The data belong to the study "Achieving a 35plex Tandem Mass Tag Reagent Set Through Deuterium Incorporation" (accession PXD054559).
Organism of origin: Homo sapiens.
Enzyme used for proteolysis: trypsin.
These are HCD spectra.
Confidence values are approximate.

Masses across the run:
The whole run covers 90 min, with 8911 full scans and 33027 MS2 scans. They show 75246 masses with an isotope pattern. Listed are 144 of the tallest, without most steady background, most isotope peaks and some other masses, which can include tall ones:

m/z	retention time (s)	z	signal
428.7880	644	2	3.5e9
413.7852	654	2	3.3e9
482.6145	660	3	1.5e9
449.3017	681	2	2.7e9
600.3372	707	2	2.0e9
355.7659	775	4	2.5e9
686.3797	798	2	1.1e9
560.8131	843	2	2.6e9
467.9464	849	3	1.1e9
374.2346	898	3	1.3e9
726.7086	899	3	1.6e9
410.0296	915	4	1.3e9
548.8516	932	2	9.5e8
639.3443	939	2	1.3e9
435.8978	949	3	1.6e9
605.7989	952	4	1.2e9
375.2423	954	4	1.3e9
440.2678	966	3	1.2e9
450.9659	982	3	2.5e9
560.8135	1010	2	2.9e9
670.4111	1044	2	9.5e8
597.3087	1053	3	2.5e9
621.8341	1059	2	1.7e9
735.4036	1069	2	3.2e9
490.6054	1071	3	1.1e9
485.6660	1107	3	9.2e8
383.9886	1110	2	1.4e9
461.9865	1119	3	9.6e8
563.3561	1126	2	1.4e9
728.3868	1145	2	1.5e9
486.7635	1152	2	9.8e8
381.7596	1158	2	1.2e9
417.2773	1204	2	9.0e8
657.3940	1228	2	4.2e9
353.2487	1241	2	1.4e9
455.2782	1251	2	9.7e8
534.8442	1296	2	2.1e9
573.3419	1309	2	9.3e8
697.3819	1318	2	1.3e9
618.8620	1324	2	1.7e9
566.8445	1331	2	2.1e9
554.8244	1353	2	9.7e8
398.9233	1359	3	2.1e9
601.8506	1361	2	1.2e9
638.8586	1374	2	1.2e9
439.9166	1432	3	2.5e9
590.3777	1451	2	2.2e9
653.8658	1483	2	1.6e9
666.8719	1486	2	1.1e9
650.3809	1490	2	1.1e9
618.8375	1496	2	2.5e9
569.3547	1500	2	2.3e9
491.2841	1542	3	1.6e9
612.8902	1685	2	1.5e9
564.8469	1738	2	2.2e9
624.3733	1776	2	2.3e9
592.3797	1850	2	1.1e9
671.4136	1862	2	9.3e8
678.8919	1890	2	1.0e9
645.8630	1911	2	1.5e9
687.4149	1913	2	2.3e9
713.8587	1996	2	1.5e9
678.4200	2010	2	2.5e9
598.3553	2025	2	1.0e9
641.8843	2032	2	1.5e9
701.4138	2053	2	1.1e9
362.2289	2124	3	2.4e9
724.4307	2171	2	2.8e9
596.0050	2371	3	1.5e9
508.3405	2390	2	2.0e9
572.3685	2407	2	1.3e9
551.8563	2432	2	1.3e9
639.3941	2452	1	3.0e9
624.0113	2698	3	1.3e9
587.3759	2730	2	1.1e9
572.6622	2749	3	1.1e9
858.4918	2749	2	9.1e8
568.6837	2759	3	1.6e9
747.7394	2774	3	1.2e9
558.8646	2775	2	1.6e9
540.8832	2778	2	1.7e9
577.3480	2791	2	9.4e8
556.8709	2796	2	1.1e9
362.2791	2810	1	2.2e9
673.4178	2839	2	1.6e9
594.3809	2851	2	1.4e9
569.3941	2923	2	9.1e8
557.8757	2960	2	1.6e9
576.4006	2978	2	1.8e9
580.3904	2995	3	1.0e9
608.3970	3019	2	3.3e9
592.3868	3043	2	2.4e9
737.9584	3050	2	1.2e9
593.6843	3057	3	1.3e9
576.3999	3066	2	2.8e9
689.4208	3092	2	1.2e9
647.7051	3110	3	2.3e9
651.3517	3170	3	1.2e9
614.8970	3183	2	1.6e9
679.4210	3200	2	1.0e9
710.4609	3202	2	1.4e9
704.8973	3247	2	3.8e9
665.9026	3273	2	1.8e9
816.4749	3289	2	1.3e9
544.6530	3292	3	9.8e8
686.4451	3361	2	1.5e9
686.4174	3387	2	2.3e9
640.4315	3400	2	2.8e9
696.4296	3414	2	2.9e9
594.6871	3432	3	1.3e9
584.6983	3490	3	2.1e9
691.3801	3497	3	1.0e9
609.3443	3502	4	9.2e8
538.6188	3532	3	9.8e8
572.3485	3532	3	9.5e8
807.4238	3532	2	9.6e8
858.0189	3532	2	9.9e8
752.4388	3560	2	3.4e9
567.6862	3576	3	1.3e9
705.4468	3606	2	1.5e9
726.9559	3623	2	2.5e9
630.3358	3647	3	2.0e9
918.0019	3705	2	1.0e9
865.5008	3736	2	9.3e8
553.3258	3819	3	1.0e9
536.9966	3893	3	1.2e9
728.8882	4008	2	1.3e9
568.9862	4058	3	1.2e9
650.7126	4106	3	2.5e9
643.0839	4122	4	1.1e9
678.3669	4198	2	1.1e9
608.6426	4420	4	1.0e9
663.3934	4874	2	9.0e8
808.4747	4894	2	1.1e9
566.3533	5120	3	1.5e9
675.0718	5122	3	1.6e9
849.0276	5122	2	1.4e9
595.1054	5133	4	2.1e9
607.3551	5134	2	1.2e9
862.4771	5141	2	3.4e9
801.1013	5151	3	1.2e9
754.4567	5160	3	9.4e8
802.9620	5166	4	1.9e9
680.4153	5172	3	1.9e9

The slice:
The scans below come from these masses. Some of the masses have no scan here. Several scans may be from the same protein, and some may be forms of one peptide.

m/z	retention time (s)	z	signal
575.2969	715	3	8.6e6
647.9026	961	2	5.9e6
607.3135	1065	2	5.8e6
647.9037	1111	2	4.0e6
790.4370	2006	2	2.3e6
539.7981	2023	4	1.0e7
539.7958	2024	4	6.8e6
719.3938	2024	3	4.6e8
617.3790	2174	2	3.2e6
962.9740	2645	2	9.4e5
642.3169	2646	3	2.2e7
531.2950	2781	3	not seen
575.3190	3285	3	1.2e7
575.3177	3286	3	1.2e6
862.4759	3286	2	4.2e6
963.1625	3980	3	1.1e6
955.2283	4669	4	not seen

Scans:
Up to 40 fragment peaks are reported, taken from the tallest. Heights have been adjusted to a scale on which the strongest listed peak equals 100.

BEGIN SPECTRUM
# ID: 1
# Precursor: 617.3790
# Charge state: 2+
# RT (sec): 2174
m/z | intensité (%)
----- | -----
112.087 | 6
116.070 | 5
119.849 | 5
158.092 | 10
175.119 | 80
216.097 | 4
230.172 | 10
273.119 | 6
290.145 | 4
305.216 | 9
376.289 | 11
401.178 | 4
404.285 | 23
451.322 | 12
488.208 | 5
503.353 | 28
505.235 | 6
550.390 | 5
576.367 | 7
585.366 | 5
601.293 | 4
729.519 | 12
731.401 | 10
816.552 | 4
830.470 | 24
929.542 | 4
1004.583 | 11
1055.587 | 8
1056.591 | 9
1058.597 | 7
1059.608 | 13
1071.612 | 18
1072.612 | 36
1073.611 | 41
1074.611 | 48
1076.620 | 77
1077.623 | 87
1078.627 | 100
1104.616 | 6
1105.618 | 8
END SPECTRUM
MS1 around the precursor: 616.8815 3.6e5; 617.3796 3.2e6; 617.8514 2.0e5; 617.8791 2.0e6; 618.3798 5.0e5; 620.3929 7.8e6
Ions assigned:
m/z 175.119: y1
m/z 290.145: y2
m/z 505.235: y4
m/z 731.401: y6
m/z 830.470: y7
m/z 404.285: b1
m/z 503.353: b2
m/z 729.519: b4
m/z 816.552: b5
m/z 158.092: y1-NH3
m/z 273.119: y2-NH3
m/z 401.178: y3-NH3
m/z 488.208: y4-NH3
m/z 601.293: y5-NH3
m/z 376.289: a1
m/z 112.087: immonium R-NH3
m/z 305.216: cleaved tag
Top candidate: [TMTpro]-VVILSQDR
Reliability: 99%
Close rivals: none

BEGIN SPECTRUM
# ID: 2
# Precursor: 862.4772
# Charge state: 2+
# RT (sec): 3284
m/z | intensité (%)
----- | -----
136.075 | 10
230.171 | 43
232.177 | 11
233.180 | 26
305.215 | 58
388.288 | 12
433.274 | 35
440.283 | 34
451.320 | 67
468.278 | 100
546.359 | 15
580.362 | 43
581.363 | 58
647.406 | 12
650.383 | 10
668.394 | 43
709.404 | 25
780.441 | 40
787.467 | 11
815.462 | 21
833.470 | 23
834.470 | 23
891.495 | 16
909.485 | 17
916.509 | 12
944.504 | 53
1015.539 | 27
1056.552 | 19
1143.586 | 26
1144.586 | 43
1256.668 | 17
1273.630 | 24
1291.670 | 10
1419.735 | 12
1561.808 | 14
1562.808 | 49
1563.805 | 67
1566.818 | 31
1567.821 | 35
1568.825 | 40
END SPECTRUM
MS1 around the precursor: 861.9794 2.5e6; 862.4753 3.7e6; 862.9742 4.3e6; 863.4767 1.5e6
Ions assigned:
m/z 451.320: y1
m/z 580.362: y2
m/z 709.404: y3
m/z 780.441: y4
m/z 909.485: y5
m/z 1056.552: y6
m/z 1143.586: y7
m/z 1256.668: y8
m/z 468.278: b1
m/z 581.363: b2
m/z 668.394: b3
m/z 815.462: b4
m/z 944.504: b5
m/z 1015.539: b6
m/z 1144.586: b7
m/z 1273.630: b8
m/z 650.383: b3-H2O
m/z 440.283: a1
m/z 787.467: a4
m/z 916.509: a5
m/z 136.075: immonium Y
m/z 305.215: cleaved tag
Top candidate: [TMTpro]-YLSFEAEEK[TMTpro]
Reliability: 99%
Close rivals: none

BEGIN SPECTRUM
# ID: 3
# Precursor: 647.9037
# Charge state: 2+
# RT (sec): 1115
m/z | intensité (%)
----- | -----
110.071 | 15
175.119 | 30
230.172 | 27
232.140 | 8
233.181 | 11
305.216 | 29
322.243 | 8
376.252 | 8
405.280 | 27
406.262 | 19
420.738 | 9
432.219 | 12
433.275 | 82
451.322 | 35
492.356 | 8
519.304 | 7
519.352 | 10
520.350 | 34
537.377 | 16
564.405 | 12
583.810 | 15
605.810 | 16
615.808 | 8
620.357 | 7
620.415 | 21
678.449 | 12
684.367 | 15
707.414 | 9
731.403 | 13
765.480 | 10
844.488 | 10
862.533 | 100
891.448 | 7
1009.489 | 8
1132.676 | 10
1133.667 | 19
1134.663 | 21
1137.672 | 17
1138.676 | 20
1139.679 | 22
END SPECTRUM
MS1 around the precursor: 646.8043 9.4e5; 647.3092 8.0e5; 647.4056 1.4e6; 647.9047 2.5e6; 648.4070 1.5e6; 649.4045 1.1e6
Ions assigned:
m/z 451.322: y1
m/z 678.449: y4
m/z 765.480: y5
m/z 862.533: y6
m/z 376.252: b1
m/z 433.275: b2
m/z 844.488: b7
m/z 405.280: a2
m/z 305.216: cleaved tag
Top candidate: [TMTpro]-AGPSVGAK[TMTpro]
Reliability: 80%
Close rivals: none

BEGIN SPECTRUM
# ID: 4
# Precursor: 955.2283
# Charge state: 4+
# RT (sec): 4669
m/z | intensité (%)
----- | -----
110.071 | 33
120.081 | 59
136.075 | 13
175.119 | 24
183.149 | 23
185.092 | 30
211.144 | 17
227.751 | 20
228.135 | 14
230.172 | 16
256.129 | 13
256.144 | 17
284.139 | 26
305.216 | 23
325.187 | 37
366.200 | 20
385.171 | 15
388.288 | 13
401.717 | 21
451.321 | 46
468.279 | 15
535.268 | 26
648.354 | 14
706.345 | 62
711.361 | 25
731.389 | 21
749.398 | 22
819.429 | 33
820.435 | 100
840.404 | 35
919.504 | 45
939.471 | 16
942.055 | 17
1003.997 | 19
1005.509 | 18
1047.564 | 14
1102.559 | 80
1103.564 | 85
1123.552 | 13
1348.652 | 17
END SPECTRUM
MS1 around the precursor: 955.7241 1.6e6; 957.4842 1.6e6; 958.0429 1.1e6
Ions assigned:
m/z 175.119: y1
m/z 706.345: y7
m/z 819.429: y8
m/z 1005.509: y9
m/z 1102.559: y10
m/z 535.268: b2
m/z 648.354: b3
m/z 749.398: b4
m/z 820.435: b5
m/z 919.504: b6
m/z 1047.564: b7
m/z 1348.652: y25-H2O(2+)
m/z 731.389: b4-H2O
m/z 183.149: internal-PI-CO
m/z 211.144: internal-PI
m/z 228.135: internal-VQ
m/z 256.129: internal-PGT
m/z 256.144: internal-PW-CO
m/z 284.139: internal-PW
m/z 325.187: internal-PIN
m/z 110.071: immonium H
m/z 136.075: immonium Y
m/z 305.216: cleaved tag
m/z 1103.564: y10+i
Top candidate: [TMTpro]-DDLTAVQGTTPYTHSNPGTPINMPWLGSTQTGR
Reliability: 90%
Close rivals: none

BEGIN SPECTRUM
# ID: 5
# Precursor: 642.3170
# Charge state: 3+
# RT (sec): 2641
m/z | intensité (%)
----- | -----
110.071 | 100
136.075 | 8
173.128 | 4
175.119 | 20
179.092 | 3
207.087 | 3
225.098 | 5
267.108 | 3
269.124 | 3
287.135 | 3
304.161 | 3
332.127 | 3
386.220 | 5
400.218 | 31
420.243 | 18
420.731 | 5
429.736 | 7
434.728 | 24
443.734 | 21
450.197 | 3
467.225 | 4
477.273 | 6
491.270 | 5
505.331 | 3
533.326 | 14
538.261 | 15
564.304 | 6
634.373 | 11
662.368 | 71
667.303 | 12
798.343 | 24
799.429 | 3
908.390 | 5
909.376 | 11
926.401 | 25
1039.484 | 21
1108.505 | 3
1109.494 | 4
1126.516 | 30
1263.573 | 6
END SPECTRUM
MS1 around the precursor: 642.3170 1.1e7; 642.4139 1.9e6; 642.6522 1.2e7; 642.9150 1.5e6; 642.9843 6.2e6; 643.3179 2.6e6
Ions assigned:
m/z 175.119: y1
m/z 304.161: y2
m/z 467.225: y3
m/z 538.261: y4
m/z 667.303: y5
m/z 798.343: y6
m/z 926.401: y7
m/z 1039.484: y8
m/z 1126.516: y9
m/z 1263.573: y10
m/z 420.243: b1
m/z 533.326: b2
m/z 662.368: b3
m/z 799.429: b4
m/z 400.218: b4(2+)
m/z 443.734: b5(2+)
m/z 564.304: b7(2+)
m/z 287.135: y2-NH3
m/z 450.197: y3-NH3
m/z 908.390: y7-H2O
m/z 909.376: y7-NH3
m/z 1108.505: y9-H2O
m/z 1109.494: y9-NH3
m/z 434.728: b5-H2O(2+)
m/z 491.270: b6-H2O(2+)
m/z 505.331: a2
m/z 634.373: a3
m/z 207.087: internal-HS-H2O
m/z 225.098: internal-HS
m/z 267.108: internal-EH
m/z 332.127: internal-MEA
m/z 110.071: immonium H
m/z 136.075: immonium Y
Top candidate: [TMTpro]-DLEHSLQMEAYER
Reliability: 99%
Close rivals: none

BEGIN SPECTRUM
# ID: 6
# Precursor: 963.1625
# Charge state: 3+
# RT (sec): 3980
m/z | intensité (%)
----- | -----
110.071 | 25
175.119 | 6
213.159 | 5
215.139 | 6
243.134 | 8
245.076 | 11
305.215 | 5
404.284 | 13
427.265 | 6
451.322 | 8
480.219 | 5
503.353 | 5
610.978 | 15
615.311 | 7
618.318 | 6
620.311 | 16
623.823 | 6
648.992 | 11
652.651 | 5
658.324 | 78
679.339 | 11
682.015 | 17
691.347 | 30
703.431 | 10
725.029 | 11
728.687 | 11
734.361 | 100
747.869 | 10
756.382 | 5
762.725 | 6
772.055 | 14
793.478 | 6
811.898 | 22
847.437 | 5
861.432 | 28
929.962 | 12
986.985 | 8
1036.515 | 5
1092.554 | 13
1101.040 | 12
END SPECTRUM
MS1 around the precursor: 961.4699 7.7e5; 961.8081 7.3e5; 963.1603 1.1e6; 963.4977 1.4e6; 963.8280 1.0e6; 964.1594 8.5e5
Ions assigned:
m/z 404.284: b1
m/z 503.353: b2
m/z 703.431: b4
m/z 1092.554: b7
m/z 615.311: b8(2+)
m/z 679.339: b9(2+)
m/z 747.869: b10(2+)
m/z 811.898: b11(2+)
m/z 861.432: b12(2+)
m/z 929.962: b13(2+)
m/z 986.985: b14(2+)
m/z 1036.515: b15(2+)
m/z 1101.040: b16(2+)
m/z 245.076: y2-H2O
m/z 480.219: internal-HNVE
m/z 110.071: immonium H
m/z 305.215: cleaved tag
Top candidate: [TMTpro]-VVAEMEEHQHQVHNVEIVVLED
Reliability: 99%
Close rivals: none

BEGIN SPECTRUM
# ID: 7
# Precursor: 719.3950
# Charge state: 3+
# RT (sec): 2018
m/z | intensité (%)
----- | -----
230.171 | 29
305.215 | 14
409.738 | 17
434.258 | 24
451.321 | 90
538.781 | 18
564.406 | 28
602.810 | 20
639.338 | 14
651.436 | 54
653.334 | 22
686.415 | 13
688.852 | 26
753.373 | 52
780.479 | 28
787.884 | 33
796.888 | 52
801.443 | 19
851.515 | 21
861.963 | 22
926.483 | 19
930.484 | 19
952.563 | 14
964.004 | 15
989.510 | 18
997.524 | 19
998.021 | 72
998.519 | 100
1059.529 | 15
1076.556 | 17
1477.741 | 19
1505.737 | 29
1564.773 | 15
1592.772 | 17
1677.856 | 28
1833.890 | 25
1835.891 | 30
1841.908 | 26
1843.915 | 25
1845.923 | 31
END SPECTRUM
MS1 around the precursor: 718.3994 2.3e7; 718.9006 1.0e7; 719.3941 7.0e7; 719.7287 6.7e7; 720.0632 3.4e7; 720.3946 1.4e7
Ions assigned:
m/z 451.321: y1
m/z 564.406: y2
m/z 651.436: y3
m/z 780.479: y4
m/z 851.515: y5
m/z 952.563: y6
m/z 861.963: y12(2+)
m/z 434.258: b1
m/z 409.738: b4(2+)
m/z 1076.556: b6
m/z 538.781: b6(2+)
m/z 602.810: b7(2+)
m/z 653.334: b8(2+)
m/z 688.852: b9(2+)
m/z 1505.737: b10
m/z 753.373: b10(2+)
m/z 1592.772: b11
m/z 796.888: b11(2+)
m/z 686.415: b3-NH3
m/z 801.443: b4-NH3
m/z 930.484: b5-NH3
m/z 1059.529: b6-NH3
m/z 787.884: b11-H2O(2+)
m/z 1477.741: a10
m/z 1564.773: a11
m/z 305.215: cleaved tag
Top candidate: [TMTpro]-ELRDEEQTAESIK[TMTpro]
Reliability: 99%
Close rivals: none

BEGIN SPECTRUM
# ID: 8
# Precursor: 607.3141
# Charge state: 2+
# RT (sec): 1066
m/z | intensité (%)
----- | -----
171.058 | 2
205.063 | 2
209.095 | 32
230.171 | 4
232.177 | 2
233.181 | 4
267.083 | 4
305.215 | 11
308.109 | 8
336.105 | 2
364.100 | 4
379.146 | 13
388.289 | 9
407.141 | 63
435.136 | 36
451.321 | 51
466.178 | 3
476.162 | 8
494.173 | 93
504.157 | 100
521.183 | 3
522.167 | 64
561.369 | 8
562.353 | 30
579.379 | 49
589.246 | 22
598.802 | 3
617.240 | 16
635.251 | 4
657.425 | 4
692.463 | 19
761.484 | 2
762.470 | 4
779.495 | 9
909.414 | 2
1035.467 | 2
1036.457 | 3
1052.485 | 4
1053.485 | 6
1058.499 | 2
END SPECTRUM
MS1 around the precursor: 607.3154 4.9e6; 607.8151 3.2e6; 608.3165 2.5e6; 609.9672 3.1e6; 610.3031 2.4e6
Ions assigned:
m/z 451.321: y1
m/z 579.379: y2
m/z 692.463: y3
m/z 522.167: b4
m/z 635.251: b5
m/z 561.369: y2-H2O
m/z 562.353: y2-NH3
m/z 504.157: b4-H2O
m/z 617.240: b5-H2O
m/z 494.173: a4
m/z 598.802: parent-NH3(2+)
m/z 305.215: cleaved tag
Top candidate: [Acetyl]-M[Oxidation]AC[Carbamidomethyl]TIQK[TMTpro]
Reliability: 30%
Close rivals: none

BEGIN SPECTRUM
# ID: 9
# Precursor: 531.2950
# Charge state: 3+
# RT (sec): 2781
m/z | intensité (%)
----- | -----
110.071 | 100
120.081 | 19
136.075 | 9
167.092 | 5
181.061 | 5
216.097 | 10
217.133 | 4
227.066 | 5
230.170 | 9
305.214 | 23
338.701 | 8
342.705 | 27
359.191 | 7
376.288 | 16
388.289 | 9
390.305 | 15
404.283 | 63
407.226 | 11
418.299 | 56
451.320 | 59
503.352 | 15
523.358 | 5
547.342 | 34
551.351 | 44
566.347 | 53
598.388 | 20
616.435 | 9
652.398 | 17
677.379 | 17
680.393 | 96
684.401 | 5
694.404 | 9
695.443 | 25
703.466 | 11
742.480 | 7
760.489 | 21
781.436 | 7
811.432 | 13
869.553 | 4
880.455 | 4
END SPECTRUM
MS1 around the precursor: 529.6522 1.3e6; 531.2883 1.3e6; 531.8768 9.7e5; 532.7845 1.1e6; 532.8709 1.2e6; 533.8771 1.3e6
Ions assigned:
m/z 451.320: y1
m/z 566.347: y2
m/z 694.404: y3
m/z 781.436: y4
m/z 404.283: b1
m/z 551.351: b2
m/z 680.393: b3
m/z 811.432: b4
m/z 677.379: y3-NH3
m/z 338.701: y3-H2O(2+)
m/z 880.455: b5-H2O
m/z 376.288: a1
m/z 523.358: a2
m/z 652.398: a3
m/z 216.097: internal-SQ
m/z 120.081: immonium F
m/z 305.214: cleaved tag
Top candidate: [TMTpro]-VFEMSQDK[TMTpro]
Reliability: 99%
Close rivals: none

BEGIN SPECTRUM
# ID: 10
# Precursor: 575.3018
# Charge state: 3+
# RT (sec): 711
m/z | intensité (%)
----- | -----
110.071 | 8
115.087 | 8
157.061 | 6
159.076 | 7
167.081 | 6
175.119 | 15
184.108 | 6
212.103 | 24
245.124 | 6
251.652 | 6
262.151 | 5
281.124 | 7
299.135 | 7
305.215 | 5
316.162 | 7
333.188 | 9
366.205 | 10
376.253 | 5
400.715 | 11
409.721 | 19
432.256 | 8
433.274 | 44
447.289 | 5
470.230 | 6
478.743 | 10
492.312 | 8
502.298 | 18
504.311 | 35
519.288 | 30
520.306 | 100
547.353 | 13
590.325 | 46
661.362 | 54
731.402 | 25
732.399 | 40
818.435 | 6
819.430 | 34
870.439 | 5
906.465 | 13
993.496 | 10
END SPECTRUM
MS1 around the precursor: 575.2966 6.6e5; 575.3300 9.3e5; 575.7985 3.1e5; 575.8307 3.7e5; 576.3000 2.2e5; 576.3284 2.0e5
Ions assigned:
m/z 175.119: y1
m/z 262.151: y2
m/z 333.188: y3
m/z 432.256: y4
m/z 519.288: y5
m/z 590.325: y6
m/z 661.362: y7
m/z 732.399: y8
m/z 819.430: y9
m/z 906.465: y10
m/z 993.496: y11
m/z 433.274: b1
m/z 520.306: b2
m/z 731.402: b4
m/z 818.435: b5
m/z 245.124: y2-NH3
m/z 316.162: y3-NH3
m/z 502.298: b2-H2O
m/z 492.312: a2
m/z 159.076: internal-SA
m/z 184.108: internal-PN-CO
m/z 212.103: internal-PN
m/z 281.124: internal-SPN-H2O
m/z 299.135: internal-SPN
m/z 305.215: cleaved tag
Top candidate: [TMTpro]-QSPNSSSAAASVASR
Reliability: 99%
Close rivals: none

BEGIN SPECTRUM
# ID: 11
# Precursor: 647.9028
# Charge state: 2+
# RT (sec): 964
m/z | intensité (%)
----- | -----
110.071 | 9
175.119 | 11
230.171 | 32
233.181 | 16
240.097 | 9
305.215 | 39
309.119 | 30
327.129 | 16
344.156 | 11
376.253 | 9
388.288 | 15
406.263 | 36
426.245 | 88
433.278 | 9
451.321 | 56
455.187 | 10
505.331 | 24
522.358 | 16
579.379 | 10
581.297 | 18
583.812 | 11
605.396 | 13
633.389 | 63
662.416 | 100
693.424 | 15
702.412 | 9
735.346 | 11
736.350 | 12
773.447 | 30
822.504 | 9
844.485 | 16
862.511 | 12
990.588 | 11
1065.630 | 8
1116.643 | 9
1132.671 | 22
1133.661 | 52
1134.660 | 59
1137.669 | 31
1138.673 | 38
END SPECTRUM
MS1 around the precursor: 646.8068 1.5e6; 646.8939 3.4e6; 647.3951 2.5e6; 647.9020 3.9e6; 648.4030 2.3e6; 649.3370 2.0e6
Ions assigned:
m/z 451.321: y1
m/z 522.358: y2
m/z 579.379: y3
m/z 376.253: b1
m/z 433.278: b2
m/z 773.447: b6
m/z 844.485: b7
m/z 505.331: y2-NH3
m/z 305.215: cleaved tag
Top candidate: [TMTpro]-AGPSVGAK[TMTpro]
Reliability: 70%
Close rivals: none

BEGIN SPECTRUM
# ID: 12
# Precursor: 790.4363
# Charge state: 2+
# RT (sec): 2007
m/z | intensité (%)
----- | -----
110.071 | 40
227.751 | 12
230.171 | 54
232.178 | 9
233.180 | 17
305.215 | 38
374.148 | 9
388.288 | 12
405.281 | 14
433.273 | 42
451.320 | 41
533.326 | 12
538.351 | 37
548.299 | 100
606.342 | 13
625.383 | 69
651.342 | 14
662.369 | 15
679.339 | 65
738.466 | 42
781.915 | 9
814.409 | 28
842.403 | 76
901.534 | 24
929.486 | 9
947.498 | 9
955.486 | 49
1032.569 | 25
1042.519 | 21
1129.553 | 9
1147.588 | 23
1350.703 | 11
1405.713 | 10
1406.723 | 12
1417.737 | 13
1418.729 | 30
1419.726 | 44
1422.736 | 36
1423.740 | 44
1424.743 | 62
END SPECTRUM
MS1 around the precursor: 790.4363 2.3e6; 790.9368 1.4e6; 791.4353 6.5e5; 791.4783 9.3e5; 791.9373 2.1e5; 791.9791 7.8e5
Ions assigned:
m/z 451.320: y1
m/z 538.351: y2
m/z 625.383: y3
m/z 738.466: y4
m/z 901.534: y5
m/z 1032.569: y6
m/z 1147.588: y7
m/z 433.273: b1
m/z 548.299: b2
m/z 679.339: b3
m/z 842.403: b4
m/z 955.486: b5
m/z 1042.519: b6
m/z 1129.553: b7
m/z 405.281: a1
m/z 651.342: a3
m/z 814.409: a4
m/z 781.915: parent-NH3(2+)
m/z 305.215: cleaved tag
Top candidate: [TMTpro]-QDMYLSSK[TMTpro]
Reliability: 99%
Close rivals: none

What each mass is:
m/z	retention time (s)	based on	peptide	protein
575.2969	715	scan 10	[TMTpro]-QSPNSSSAAASVASR	IRF2BPL
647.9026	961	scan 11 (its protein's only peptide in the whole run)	[TMTpro]-AGPSVGAK[TMTpro] (uncertain)	KIF26A (or a close relative), if the peptide is right (rests on one peptide)
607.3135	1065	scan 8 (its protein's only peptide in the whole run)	[Acetyl]-M[Oxidation]AC[Carbamidomethyl]TIQK[TMTpro] (only a guess)	BBOX1, if the peptide is right (rests on one peptide)
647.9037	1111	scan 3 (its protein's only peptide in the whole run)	[TMTpro]-AGPSVGAK[TMTpro] (uncertain)	KIF26A (or a close relative), if the peptide is right (rests on one peptide)
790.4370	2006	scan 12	[TMTpro]-QDMYLSSK[TMTpro]	DMXL1
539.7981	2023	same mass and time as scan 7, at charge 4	[TMTpro]-ELRDEEQTAESIK[TMTpro]	MCM6
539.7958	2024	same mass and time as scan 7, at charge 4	[TMTpro]-ELRDEEQTAESIK[TMTpro]	MCM6
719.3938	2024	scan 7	[TMTpro]-ELRDEEQTAESIK[TMTpro]	MCM6
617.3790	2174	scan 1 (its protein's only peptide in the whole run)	[TMTpro]-VVILSQDR	UCK1 (rests on one peptide)
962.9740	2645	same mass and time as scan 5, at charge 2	[TMTpro]-DLEHSLQMEAYER	CDC42BPB
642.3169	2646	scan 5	[TMTpro]-DLEHSLQMEAYER	CDC42BPB
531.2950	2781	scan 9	[TMTpro]-VFEMSQDK[TMTpro]	MCM6
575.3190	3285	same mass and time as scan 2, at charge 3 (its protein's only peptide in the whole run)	[TMTpro]-YLSFEAEEK[TMTpro]	POGZ (rests on one peptide)
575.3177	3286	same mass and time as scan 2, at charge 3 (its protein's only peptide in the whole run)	[TMTpro]-YLSFEAEEK[TMTpro]	POGZ (rests on one peptide)
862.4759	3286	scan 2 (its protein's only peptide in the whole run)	[TMTpro]-YLSFEAEEK[TMTpro]	POGZ (rests on one peptide)
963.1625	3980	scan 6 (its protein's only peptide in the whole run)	[TMTpro]-VVAEMEEHQHQVHNVEIVVLED	GMEB1 (rests on one peptide)
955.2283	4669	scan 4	[TMTpro]-DDLTAVQGTTPYTHSNPGTPINMPWLGSTQTGR	DMXL1

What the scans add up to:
- Scans 4 and 12: 2 peptides of DmX-like protein 1 (DMXL1, Q9Y485). These scans cover residues 1122-1129 and 2702-2734 of its 3027 residues.
- Scans 7 and 9: 2 peptides of DNA replication licensing factor MCM6 (MCM6, Q14566). These scans cover residues 314-326 and 337-344 of its 821 residues.